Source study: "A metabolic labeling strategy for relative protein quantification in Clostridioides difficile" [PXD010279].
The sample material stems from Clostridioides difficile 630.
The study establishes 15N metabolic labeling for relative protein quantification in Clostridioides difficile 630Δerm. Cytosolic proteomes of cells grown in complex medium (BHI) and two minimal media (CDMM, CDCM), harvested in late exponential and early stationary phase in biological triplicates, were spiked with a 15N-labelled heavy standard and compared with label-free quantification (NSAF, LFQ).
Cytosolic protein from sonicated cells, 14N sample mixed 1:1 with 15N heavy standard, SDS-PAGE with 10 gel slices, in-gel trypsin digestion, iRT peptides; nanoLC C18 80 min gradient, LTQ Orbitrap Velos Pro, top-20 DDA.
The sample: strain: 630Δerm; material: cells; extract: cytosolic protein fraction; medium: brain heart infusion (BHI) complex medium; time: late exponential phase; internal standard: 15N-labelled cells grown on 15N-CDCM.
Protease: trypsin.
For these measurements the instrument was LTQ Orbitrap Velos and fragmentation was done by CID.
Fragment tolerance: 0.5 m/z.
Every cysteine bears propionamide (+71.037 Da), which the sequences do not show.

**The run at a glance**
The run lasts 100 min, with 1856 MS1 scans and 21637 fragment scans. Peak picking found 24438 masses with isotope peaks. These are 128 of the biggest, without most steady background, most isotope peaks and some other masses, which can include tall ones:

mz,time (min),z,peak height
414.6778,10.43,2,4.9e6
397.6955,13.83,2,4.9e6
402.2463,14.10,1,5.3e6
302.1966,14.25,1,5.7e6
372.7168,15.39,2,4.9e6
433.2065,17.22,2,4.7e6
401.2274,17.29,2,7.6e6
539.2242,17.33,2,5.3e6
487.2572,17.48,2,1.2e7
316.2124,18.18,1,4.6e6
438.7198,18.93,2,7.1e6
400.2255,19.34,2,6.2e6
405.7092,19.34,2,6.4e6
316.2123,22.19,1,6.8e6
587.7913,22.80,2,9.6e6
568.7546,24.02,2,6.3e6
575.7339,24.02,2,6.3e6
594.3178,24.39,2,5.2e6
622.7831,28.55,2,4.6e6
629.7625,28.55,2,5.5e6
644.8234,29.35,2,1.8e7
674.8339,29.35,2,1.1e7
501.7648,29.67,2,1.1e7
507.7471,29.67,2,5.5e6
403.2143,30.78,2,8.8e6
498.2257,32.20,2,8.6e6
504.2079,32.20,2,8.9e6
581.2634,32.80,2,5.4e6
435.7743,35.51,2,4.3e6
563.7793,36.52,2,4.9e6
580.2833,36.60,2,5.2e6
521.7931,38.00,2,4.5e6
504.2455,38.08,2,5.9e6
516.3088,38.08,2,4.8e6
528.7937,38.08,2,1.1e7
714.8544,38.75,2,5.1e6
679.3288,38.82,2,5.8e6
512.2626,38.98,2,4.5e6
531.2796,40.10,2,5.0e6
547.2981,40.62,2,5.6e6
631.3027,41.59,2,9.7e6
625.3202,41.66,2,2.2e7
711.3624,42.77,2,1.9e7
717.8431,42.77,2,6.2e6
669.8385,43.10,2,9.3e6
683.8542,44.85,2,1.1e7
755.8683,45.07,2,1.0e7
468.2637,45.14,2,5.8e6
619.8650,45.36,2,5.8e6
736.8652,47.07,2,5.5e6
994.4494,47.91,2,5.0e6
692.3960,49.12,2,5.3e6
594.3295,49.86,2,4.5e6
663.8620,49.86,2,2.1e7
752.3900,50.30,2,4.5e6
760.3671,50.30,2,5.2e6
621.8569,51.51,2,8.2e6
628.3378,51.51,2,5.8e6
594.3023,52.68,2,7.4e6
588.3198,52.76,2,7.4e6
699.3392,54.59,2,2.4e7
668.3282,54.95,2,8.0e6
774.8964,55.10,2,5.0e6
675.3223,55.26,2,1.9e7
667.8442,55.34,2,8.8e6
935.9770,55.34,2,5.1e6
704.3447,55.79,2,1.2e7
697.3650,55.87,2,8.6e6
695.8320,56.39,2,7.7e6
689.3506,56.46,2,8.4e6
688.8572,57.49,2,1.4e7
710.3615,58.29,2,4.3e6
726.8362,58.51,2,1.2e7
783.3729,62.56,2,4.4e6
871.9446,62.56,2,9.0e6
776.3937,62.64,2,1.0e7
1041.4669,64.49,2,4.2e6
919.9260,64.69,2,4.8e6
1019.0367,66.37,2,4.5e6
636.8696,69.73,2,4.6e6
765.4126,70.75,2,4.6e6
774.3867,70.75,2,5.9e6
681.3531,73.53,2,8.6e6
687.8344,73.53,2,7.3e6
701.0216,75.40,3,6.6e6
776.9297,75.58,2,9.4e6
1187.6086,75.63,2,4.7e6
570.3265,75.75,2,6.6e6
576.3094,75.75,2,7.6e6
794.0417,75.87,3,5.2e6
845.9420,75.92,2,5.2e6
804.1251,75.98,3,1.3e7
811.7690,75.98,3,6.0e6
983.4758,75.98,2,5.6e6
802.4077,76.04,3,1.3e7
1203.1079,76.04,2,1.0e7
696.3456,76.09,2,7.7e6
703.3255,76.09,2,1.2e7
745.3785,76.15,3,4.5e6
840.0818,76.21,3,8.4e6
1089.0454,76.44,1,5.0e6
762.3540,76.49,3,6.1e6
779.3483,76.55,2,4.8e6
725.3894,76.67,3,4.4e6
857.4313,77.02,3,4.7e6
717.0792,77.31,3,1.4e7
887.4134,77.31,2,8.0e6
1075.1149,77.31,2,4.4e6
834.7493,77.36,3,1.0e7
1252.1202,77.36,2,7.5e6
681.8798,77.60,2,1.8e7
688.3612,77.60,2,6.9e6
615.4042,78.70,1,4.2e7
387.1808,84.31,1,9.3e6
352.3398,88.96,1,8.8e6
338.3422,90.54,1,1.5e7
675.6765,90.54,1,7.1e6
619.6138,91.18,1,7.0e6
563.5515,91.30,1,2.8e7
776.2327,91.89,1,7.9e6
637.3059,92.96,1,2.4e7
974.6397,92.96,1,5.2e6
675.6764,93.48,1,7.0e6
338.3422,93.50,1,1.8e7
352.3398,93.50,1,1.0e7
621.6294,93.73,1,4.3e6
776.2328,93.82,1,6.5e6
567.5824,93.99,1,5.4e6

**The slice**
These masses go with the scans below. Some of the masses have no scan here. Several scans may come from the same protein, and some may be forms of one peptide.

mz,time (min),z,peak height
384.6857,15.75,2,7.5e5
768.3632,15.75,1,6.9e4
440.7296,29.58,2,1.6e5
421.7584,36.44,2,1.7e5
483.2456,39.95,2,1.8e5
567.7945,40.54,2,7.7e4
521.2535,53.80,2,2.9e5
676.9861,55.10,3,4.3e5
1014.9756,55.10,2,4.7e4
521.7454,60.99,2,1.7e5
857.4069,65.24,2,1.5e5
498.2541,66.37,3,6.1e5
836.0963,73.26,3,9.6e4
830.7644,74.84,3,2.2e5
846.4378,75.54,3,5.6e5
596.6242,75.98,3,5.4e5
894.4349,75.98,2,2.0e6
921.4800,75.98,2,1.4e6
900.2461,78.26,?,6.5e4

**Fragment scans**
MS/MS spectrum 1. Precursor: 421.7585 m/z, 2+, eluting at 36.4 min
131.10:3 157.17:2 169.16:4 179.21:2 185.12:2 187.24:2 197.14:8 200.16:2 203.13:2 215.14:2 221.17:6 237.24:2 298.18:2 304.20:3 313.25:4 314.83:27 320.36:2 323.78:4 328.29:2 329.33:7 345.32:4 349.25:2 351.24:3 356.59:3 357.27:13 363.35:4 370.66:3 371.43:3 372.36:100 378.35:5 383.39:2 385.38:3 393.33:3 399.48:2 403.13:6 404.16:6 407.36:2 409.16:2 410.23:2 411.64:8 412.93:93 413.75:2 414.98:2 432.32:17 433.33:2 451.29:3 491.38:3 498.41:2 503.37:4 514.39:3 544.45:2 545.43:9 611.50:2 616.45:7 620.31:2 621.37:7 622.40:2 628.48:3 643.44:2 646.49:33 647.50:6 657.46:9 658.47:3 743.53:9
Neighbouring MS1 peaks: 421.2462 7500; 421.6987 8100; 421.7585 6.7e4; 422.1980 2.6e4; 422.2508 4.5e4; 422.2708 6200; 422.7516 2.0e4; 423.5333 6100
Annotated peaks:
y3 +GIR	345.32
y4 +S	432.32
y5 +I	545.43
y6 +T	646.49
y7 +P	743.53
y7++	372.36
b2 +VP	197.14
b3 +T	298.18
b5 +IS	498.41
y3-NH3	328.29
y6-H2O	628.48
y6-H2O++	314.83
b2-H2O	179.21
b4-H2O	393.33
a2	169.16
p-H2O++	412.93
y4 iso1	433.33
y6 iso1	647.50
Candidates:
1. VPTISGIR 0.98
From: Glutamine--tRNA ligase (glnS, Q188C8)

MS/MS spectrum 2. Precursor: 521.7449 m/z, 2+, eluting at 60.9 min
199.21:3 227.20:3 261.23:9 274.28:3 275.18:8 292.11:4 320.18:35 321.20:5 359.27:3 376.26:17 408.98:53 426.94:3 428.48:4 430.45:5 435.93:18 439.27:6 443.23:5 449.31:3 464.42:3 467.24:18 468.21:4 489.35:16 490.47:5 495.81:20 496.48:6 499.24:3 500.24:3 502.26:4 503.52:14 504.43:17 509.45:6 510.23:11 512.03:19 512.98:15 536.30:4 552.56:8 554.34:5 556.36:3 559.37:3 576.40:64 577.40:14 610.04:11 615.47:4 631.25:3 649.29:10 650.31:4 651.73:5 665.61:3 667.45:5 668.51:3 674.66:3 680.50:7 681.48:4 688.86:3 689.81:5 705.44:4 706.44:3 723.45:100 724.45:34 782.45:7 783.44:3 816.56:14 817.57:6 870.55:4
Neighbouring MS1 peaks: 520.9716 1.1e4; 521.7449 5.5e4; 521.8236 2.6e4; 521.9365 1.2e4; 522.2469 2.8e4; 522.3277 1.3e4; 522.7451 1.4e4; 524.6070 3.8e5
Annotated peaks:
y2 +NK	261.23
y3 +D	376.26
y4 +I	489.35
y5 +S	576.40
y6 +F	723.45
y7 +F	870.55
y7++	435.93
b3 +N[Deamidated]GF	320.18
b4 +F	467.24
b5 +S	554.34
b6 +I	667.45
b7 +D	782.45
y3-NH3	359.27
y5-NH3	559.37
y6-H2O	705.44
b4-H2O	449.31
b5-H2O	536.30
b6-H2O	649.29
a3	292.11
a4	439.27
b4 iso1	468.21
y4 iso1	490.47
y5 iso1	577.40
b6 iso1	668.51
y6 iso1	724.45
b7 iso1	783.44
Candidates:
1. N[Deamidated]GFFSIDNK 0.99
From: Glutamine--tRNA ligase (glnS, Q188C8)

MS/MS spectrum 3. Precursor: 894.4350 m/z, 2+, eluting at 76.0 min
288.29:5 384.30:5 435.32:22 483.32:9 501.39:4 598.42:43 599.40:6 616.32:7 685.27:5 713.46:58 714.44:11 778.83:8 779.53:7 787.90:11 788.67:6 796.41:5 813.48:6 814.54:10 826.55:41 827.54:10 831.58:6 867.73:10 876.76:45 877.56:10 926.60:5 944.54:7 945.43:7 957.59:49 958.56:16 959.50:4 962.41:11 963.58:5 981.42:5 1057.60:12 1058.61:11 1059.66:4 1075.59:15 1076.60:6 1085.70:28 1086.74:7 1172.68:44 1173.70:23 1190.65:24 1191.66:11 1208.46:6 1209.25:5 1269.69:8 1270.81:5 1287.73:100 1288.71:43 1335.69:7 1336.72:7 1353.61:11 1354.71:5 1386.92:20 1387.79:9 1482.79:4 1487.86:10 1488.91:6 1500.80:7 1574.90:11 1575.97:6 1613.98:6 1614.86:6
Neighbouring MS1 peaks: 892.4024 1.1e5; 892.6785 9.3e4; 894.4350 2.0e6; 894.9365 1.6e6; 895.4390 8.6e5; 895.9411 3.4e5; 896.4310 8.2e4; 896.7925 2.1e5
Annotated peaks:
y2 +LR	288.29
y3 +F	435.32
y4 +Y	598.42
y5 +D	713.46
y6 +L	826.55
y7 +M	957.59
y8 +Q	1085.70
y9 +S	1172.68
y10 +D	1287.73
y11 +V	1386.92
y12 +T	1487.86
y13 +S	1574.90
y13++	787.90
b5	501.39
b6 +D	616.32
b8 +SQ	831.58
b9 +M	962.41
b10 +L	1075.59
b11 +D	1190.65
b12 +Y	1353.61
b13 +F	1500.80
b14 +L	1613.98
y10-H2O	1269.69
b4-H2O	384.30
b5-H2O	483.32
b8-H2O	813.48
b8-NH3	814.54
b9-H2O	944.54
b9-NH3	945.43
b10-H2O	1057.60
b12-H2O	1335.69
b12-NH3	1336.72
b13-H2O	1482.79
y5 iso1	714.44
y6 iso1	827.54
y7 iso1	958.56
b9 iso1	963.58
b10 iso1	1076.60
y8 iso1	1086.74
y9 iso1	1173.70
b11 iso1	1191.66
y10-H2O iso1	1270.81
y10 iso1	1288.71
b12 iso1	1354.71
y11 iso1	1387.79
y12 iso1	1488.91
y13 iso1	1575.97
b14 iso1	1614.86
Candidates:
1. VNSTVDSQMLDYFLR 0.99
From: Glutamine--tRNA ligase (glnS, Q188C8)

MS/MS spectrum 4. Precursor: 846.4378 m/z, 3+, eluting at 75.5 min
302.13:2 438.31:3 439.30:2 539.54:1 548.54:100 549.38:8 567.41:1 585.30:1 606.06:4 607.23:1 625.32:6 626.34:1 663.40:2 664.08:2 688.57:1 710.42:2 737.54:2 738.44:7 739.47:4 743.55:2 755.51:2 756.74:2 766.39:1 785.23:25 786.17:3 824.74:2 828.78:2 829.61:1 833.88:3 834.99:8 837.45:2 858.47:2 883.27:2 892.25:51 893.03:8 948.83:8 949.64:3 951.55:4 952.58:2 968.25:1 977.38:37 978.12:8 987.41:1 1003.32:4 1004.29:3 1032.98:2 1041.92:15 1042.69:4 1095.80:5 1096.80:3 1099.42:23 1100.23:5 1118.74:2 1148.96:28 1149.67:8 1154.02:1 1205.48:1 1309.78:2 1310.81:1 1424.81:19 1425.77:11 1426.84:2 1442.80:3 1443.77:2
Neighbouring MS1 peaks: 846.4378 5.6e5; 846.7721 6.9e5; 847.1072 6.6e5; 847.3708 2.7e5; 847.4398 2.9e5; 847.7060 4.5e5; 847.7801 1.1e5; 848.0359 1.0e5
Annotated peaks:
y7	743.55
y10 +PRV	1095.80
y10++	548.54
y11++ +D	606.06
y12++ +D	663.40
y13++ +W	756.74
y14++ +G	785.23
y16++ +VD	892.25
y17++ +I	948.83
y18++ +G	977.38
y19++ +E	1041.92
y20++ +D	1099.42
y21++ +V	1148.96
b13	1442.80
b4-H2O	438.31
b6-NH3	625.32
b7-NH3	738.44
b9-H2O	951.55
b13-H2O	1424.81
b6-NH3 iso1	626.34
b7-NH3 iso1	739.47
b9-H2O iso1	952.58
y10 iso1	1096.80
b13-H2O iso1	1425.77
b13 iso1	1443.77
Candidates:
1. QLVDEGIVDGWDDPRVPTISGIR 0.99
From: Glutamine--tRNA ligase (glnS, Q188C8)

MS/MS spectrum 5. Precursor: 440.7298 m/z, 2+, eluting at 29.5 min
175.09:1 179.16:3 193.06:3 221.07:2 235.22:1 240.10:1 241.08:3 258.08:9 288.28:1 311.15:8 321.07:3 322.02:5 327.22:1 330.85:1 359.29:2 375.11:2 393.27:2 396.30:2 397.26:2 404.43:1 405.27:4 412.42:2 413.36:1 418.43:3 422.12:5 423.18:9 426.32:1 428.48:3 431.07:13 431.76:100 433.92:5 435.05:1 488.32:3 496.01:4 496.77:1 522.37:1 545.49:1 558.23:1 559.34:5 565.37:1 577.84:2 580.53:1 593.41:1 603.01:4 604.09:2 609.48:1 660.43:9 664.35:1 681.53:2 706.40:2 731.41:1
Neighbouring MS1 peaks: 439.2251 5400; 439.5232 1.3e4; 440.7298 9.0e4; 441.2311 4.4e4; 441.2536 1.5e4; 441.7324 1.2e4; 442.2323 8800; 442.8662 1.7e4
Annotated peaks:
y3 +ALR	359.29
y4 +E	488.32
y5 +A	559.34
y6 +T	660.43
y7++ +Y	412.42
a2	193.06
p-H2O++	431.76
Candidates:
1. GYTAEALR 0.99
From: Glutamine--tRNA ligase (glnS, Q188C8)

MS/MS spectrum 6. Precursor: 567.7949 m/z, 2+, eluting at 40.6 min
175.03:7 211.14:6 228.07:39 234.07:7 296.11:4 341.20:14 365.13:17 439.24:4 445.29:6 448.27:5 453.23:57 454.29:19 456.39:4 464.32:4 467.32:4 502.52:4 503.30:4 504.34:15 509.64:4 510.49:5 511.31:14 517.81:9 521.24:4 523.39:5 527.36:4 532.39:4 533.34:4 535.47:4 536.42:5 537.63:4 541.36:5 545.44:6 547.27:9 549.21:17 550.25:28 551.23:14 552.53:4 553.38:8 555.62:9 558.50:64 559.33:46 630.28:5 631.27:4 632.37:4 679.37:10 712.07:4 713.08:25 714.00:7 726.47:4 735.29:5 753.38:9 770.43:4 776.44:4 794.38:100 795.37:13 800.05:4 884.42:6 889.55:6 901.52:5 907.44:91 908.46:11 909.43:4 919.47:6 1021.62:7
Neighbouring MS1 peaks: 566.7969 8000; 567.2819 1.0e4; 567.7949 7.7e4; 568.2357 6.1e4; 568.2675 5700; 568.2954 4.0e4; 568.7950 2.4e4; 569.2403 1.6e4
Annotated peaks:
y2 +SK	234.07
y3 +M	365.13
y4 +V	464.32
y6 +NT	679.37
y7 +N[Deamidated]	794.38
y8 +I	907.44
y9 +N	1021.62
y9++	511.31
b2 +LN	228.07
b3 +I	341.20
b7	770.43
b8 +M	901.52
y5-H2O	547.27
b2-NH3	211.14
b4-NH3	439.24
b7-NH3	753.38
b8-NH3	884.42
p-H2O++	558.50
y7 iso1	795.37
y8 iso1	908.46
Candidates:
1. LNIN[Deamidated]NTVMSK 0.98
From: Glutamine--tRNA ligase (glnS, Q188C8)

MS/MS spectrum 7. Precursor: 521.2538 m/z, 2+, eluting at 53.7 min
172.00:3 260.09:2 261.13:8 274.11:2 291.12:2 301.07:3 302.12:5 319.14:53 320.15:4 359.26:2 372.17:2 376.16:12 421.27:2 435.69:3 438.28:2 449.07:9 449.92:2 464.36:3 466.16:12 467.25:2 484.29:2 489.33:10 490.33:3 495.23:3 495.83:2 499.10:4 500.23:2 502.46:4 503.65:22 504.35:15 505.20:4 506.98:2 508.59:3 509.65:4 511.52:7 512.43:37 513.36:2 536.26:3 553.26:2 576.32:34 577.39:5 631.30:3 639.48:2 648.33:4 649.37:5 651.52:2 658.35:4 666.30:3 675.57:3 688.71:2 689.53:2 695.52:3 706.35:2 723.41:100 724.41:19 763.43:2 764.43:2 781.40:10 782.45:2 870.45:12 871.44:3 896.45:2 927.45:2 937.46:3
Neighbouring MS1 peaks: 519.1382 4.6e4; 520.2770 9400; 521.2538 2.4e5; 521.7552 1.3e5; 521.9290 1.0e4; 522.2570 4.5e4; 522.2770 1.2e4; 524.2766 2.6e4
Relative to scan 2, this peptide measures about 0.98 Da lighter. Recurring here: scan 2's y2, y3, y4, y5, y6, y7 and y7++.
Annotated peaks:
y2 +NK	261.13
y3 +D	376.16
y4 +I	489.33
y5 +S	576.32
y6 +F	723.41
y7 +F	870.45
y7++	435.69
y8 +G	927.45
y8++	464.36
b2 +NG	172.00
b3 +F	319.14
b4 +F	466.16
b5 +S	553.26
b6 +I	666.30
b7 +D	781.40
b3-H2O	301.07
b3-NH3	302.12
b4-NH3	449.07
b5-NH3	536.26
b6-H2O	648.33
b6-NH3	649.37
a3	291.12
p-H2O++	512.43
b4-NH3 iso1	449.92
b4 iso1	467.25
y4 iso1	490.33
y5 iso1	577.39
y6 iso1	724.41
b7 iso1	782.45
y7 iso1	871.44
Candidates:
1. NGFFSIDNK 0.99
From: Glutamine--tRNA ligase (glnS, Q188C8)

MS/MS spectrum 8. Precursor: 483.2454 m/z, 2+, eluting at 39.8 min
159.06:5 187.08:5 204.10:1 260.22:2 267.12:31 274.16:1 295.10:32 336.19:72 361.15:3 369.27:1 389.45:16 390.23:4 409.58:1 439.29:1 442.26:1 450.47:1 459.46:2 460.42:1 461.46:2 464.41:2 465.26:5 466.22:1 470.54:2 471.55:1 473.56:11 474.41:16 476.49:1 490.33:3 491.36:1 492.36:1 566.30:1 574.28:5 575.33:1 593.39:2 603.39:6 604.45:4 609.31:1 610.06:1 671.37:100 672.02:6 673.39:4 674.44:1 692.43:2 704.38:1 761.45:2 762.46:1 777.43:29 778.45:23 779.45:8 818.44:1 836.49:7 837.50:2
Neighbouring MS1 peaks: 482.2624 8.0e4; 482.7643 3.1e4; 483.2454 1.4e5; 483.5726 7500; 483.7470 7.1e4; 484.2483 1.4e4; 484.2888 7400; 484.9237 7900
Annotated peaks:
y5	574.28
y6 +P	671.37
y6++	336.19
b2 +FF	295.10
a2	267.12
p-H2O++	474.41
y5 iso1	575.33
Candidates:
1. FFPGNEVR 0.95
From: Glutamine--tRNA ligase (glnS, Q188C8)

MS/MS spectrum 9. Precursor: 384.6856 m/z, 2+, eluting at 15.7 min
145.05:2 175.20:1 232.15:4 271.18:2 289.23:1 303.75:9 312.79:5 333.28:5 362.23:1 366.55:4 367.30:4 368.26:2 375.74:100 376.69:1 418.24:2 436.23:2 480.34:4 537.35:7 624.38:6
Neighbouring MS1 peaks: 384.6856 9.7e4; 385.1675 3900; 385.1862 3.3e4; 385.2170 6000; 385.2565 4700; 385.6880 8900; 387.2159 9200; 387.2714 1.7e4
Annotated peaks:
y1 +R	175.20
y3 +TG	333.28
y4 +F	480.34
y6 +SG	624.38
y6++	312.79
b5	436.23
y6-H2O++	303.75
b4-H2O	271.18
b5-H2O	418.24
p-H2O++	375.74
Candidates:
1. SGSGFTGR 0.99
From: Glutamine--tRNA ligase (glnS, Q188C8)

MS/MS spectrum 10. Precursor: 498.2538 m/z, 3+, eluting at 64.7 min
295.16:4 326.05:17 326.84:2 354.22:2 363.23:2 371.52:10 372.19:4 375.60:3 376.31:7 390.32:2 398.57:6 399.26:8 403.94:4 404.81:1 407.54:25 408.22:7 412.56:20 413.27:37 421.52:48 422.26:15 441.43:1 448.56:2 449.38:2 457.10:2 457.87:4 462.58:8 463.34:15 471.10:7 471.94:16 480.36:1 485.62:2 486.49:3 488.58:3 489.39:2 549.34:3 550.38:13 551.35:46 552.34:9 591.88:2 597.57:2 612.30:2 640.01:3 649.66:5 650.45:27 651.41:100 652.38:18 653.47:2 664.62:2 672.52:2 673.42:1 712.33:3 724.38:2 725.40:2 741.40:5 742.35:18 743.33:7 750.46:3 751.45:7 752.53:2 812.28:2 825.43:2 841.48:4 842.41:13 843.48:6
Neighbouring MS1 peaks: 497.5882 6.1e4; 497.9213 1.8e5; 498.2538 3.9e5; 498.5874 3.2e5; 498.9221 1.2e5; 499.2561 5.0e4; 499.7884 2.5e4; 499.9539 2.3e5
Annotated peaks: none
Candidates: no peptide assigned

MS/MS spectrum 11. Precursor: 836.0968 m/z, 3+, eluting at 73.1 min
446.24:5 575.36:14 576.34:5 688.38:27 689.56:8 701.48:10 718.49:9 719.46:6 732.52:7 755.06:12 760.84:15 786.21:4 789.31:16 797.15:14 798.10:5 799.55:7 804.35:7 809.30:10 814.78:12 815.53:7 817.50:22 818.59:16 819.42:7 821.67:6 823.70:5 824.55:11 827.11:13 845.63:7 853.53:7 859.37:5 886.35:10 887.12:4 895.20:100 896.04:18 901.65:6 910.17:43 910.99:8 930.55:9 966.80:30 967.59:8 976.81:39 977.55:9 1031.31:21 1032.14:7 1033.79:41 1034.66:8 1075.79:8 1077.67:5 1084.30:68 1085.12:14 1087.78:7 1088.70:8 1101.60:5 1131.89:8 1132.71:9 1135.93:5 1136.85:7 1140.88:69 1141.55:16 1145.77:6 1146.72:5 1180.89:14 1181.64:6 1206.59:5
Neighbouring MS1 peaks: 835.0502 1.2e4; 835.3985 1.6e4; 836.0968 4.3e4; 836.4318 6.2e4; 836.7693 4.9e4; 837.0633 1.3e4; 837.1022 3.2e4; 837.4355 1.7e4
Annotated peaks:
y4	446.24
y5 +E	575.36
y6 +I	688.38
y7 +E	817.50
y8 +L	930.55
y9 +M[Oxidation]	1077.67
y10 +E	1206.59
y15++	895.20
y16++ +Y	976.81
y17++ +N	1033.79
y18++ +T	1084.30
y19++ +I	1140.88
y19+++	760.84
b6	718.49
b13++	789.31
b14++ +L	845.63
b15++ +E	910.17
b16++ +I	966.80
b17++ +E	1031.31
b20++ +NNA	1180.89
y7-H2O	799.55
b6-NH3	701.48
y5 iso1	576.34
y6 iso1	689.56
b6 iso1	719.46
Candidates:
1. LIITNYPEDKIEM[Oxidation]LEIENNAK 0.99
From: Glutamine--tRNA ligase (glnS, Q188C8)

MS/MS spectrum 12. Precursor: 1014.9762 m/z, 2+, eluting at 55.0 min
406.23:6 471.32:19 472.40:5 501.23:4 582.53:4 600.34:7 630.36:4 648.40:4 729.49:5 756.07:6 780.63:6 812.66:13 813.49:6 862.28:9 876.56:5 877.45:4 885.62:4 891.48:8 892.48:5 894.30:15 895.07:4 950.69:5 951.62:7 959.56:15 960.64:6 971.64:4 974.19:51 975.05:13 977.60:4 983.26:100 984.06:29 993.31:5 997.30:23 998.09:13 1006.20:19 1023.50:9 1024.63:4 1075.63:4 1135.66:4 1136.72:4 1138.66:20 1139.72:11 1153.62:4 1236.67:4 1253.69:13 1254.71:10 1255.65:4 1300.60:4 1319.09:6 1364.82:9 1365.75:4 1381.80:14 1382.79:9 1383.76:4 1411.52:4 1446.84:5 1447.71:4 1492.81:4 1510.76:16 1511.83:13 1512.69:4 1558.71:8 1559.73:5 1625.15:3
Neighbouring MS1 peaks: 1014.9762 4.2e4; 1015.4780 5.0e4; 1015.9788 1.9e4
Annotated peaks:
y4	471.32
y5 +E	600.34
y6 +E	729.49
y7 +M[Oxidation]	876.56
y8 +F	1023.50
y9 +D	1138.66
y10 +D	1253.69
y11 +Q	1381.80
y12 +E	1510.76
y12++	756.07
y13++ +I	812.66
y14++ +Y	894.30
y15++ +L	950.69
b3 +ELY	406.23
b5 +IE	648.40
b7 +QD	891.48
b9 +DF	1153.62
b10 +M[Oxidation]	1300.60
b12 +EE	1558.71
y5-H2O	582.53
y10-NH3	1236.67
y12-H2O	1492.81
b5-H2O	630.36
b9-H2O	1135.66
p-H2O++	1006.20
y4 iso1	472.40
y7 iso1	877.45
b7 iso1	892.48
y8 iso1	1024.63
b9-H2O iso1	1136.72
y9 iso1	1139.72
y10 iso1	1254.71
y11 iso1	1382.79
y12 iso1	1511.83
b12 iso1	1559.73
Candidates:
1. ELYIEQDDFM[Oxidation]EEPVKK 0.99
From: Glutamine--tRNA ligase (glnS, Q188C8)

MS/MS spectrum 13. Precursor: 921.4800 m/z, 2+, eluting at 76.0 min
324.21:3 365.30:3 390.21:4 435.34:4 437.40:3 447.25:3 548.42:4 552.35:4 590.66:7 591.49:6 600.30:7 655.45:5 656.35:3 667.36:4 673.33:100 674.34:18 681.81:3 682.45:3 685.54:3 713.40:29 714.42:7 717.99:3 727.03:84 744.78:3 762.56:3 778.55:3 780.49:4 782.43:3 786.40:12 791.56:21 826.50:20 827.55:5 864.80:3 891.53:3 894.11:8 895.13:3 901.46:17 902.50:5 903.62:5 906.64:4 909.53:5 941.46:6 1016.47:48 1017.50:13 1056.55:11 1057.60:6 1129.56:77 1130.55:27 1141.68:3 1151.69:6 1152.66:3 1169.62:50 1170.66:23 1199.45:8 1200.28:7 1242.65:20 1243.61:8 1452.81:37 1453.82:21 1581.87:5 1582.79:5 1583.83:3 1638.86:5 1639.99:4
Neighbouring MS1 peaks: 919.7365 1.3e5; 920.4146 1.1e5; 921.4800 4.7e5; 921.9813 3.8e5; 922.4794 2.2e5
Annotated peaks:
y4	447.25
y6 +PE	673.33
y7 +I	786.40
y8 +D	901.46
y9 +D	1016.47
y10 +L	1129.56
y11 +I	1242.65
y13 +PL	1452.81
y13++	727.03
y14 +E	1581.87
y14++	791.56
b3 +LFE	390.21
b5 +PL	600.30
b6 +I	713.40
b7 +L	826.50
b8 +D	941.46
b9 +D	1056.55
b10 +I	1169.62
b14	1638.86
b10-H2O	1151.69
a6	685.54
a10	1141.68
y6 iso1	674.34
b6 iso1	714.42
b7 iso1	827.55
y8 iso1	902.50
y9 iso1	1017.50
b9 iso1	1057.60
y10 iso1	1130.55
b10 iso1	1170.66
y11 iso1	1243.61
y13 iso1	1453.82
y14 iso1	1582.79
b14 iso1	1639.99
Candidates:
1. LFEPLILDDIPENEGK 0.50
2. LFEPLILDDLPENEGK 0.50
These differ only by I and L, which have the same mass.
From: Glutamine--tRNA ligase (glnS, Q188C8)

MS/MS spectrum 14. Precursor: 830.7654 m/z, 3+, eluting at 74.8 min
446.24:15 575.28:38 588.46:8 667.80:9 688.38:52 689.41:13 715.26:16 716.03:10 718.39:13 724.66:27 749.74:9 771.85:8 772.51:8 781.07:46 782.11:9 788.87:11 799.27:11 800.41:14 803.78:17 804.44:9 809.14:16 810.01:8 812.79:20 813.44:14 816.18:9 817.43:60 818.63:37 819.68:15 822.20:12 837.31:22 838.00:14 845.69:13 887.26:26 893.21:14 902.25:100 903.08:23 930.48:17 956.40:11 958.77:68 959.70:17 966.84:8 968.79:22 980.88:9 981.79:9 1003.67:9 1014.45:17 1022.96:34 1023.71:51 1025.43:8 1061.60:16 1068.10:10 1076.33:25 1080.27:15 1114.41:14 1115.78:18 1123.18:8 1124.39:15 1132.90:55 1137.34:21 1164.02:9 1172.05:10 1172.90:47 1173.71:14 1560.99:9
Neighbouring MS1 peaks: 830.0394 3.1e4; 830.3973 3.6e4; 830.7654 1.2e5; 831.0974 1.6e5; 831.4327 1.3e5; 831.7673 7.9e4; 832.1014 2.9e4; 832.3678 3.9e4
Compared with scan 11, this peptide measures about 15.99 Da lighter. Recurring here: scan 11's b6, y4, y5, y6, y7 and y8. Moved by the same mass, divided by the ion's charge: that scan's b13++ to 781.07, b14++ to 837.31, b15++ to 902.25, b16++ to 958.77, b17++ to 1022.96.
Annotated peaks:
y4	446.24
y5 +E	575.28
y6 +I	688.38
y7 +E	817.43
y8 +L	930.48
y9 +M	1061.60
y15++	887.26
y16++ +Y	968.79
y17++ +N	1025.43
y18++ +T	1076.33
y19++ +I	1132.90
b6	718.39
b12++	715.26
b13 +M	1560.99
b13++	781.07
b14++ +L	837.31
b15++ +E	902.25
b16++ +I	958.77
b17++ +E	1022.96
b18++ +N	1080.27
b19++ +N	1137.34
b20++ +A	1172.90
y7-NH3	800.41
b15-H2O++	893.21
y6 iso1	689.41
y7 iso1	818.63
Candidates:
1. LIITNYPEDKIEMLEIENNAK 0.99
From: Glutamine--tRNA ligase (glnS, Q188C8)

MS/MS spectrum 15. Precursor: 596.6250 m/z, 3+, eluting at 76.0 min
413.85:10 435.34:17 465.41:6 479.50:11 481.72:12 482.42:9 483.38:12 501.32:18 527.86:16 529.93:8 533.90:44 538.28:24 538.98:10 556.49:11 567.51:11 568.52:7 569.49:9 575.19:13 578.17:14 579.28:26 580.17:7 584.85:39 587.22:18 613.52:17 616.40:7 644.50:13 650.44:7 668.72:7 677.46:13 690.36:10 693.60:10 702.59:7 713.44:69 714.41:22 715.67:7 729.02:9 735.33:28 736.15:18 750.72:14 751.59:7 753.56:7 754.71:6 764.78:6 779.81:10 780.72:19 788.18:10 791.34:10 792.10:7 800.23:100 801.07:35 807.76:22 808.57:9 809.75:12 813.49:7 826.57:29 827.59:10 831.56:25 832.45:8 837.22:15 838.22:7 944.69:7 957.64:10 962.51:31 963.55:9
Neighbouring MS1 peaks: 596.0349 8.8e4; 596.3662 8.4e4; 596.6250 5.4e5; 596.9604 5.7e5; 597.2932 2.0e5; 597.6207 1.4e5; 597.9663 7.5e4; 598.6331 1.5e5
The same neutral mass as scan 3, at another charge and at about the same time. Shared peaks include that scan's b5, b6, b9, y3, y5, y6, y7 and y13++.
Annotated peaks:
y3 +FLR	435.34
y5 +DY	713.44
y6 +L	826.57
y6++	413.85
y7 +M	957.64
y7++	479.50
y10++ +DSQ	644.50
y13++ +STV	788.18
b5	501.32
b6 +D	616.40
b9 +SQM	962.51
b9++	481.72
b10++ +L	538.28
b12++ +DY	677.46
b8-H2O	813.49
y5 iso1	714.41
y6 iso1	827.59
b9 iso1	963.55
Candidates:
1. VNSTVDSQMLDYFLR 0.99
From: Glutamine--tRNA ligase (glnS, Q188C8)

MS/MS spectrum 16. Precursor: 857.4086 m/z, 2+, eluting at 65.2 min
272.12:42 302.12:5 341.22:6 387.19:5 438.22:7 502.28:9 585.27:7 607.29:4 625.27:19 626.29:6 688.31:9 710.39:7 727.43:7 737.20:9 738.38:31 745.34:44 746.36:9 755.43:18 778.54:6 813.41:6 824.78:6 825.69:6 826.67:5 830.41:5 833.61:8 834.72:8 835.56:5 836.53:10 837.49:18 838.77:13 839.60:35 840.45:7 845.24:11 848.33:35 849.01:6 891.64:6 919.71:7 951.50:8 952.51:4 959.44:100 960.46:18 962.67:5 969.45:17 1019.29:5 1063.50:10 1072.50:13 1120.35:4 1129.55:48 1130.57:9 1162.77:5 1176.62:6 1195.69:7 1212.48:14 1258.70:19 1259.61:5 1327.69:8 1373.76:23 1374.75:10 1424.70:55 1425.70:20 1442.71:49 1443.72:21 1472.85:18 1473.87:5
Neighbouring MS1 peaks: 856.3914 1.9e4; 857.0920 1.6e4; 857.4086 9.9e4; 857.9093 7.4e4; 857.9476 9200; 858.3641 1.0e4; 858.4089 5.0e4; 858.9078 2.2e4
Annotated peaks:
y2 +PR	272.12
y3 +D	387.19
y4 +D	502.28
y5 +W	688.31
y6 +G	745.34
y8 +VD	959.44
y9 +I	1072.50
y10 +G	1129.55
y11 +E	1258.70
y12 +D	1373.76
y13 +V	1472.85
b3 +QLV	341.22
b5 +DE	585.27
b7 +GI	755.43
b9 +VD	969.45
b11 +GW	1212.48
b12 +D	1327.69
b13 +D	1442.71
b4-H2O	438.22
b6-NH3	625.27
b7-NH3	738.38
b8-H2O	836.53
b8-NH3	837.49
b9-H2O	951.50
b11-NH3	1195.69
b13-H2O	1424.70
y13++ or b7-H2O	737.20
p-H2O++	848.33
b6-NH3 iso1	626.29
y6 iso1	746.36
y8 iso1	960.46
y10 iso1	1130.57
y11 iso1	1259.61
y12 iso1	1374.75
b13 iso1	1443.72
y13 iso1	1473.87
Candidates:
1. QLVDEGIVDGWDDPR 0.99
From: Glutamine--tRNA ligase (glnS, Q188C8)

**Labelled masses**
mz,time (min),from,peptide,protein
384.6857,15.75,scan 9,SGSGFTGR,glnS
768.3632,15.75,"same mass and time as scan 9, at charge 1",SGSGFTGR,glnS
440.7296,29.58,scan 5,GYTAEALR,glnS
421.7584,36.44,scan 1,VPTISGIR,glnS
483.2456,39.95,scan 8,FFPGNEVR,glnS
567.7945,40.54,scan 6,LNIN[Deamidated]NTVMSK,glnS
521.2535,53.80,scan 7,NGFFSIDNK,glnS
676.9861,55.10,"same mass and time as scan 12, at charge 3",ELYIEQDDFM[Oxidation]EEPVKK,glnS
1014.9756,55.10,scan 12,ELYIEQDDFM[Oxidation]EEPVKK,glnS
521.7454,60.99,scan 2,N[Deamidated]GFFSIDNK,glnS
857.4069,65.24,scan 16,QLVDEGIVDGWDDPR,glnS
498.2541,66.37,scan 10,unassigned,-
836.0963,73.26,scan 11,LIITNYPEDKIEM[Oxidation]LEIENNAK,glnS
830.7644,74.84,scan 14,LIITNYPEDKIEMLEIENNAK,glnS
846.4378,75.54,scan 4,QLVDEGIVDGWDDPRVPTISGIR,glnS
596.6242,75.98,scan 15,VNSTVDSQMLDYFLR,glnS
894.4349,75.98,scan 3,VNSTVDSQMLDYFLR,glnS
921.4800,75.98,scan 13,LFEPLILDDIPENEGK (I or L uncertain),glnS
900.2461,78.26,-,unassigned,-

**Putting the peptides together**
- Scans 1, 2, 3, 4, 5, 6, 7, 8, 9, 11, 12, 13, 14, 15 and 16: 12 peptides of Glutamine--tRNA ligase (glnS, Q188C8). These scans cover residues 260-269, 274-296, 299-306, 317-331, 350-370, 384-399, 403-410, 443-450, 471-486 and 523-531 of its 554 residues.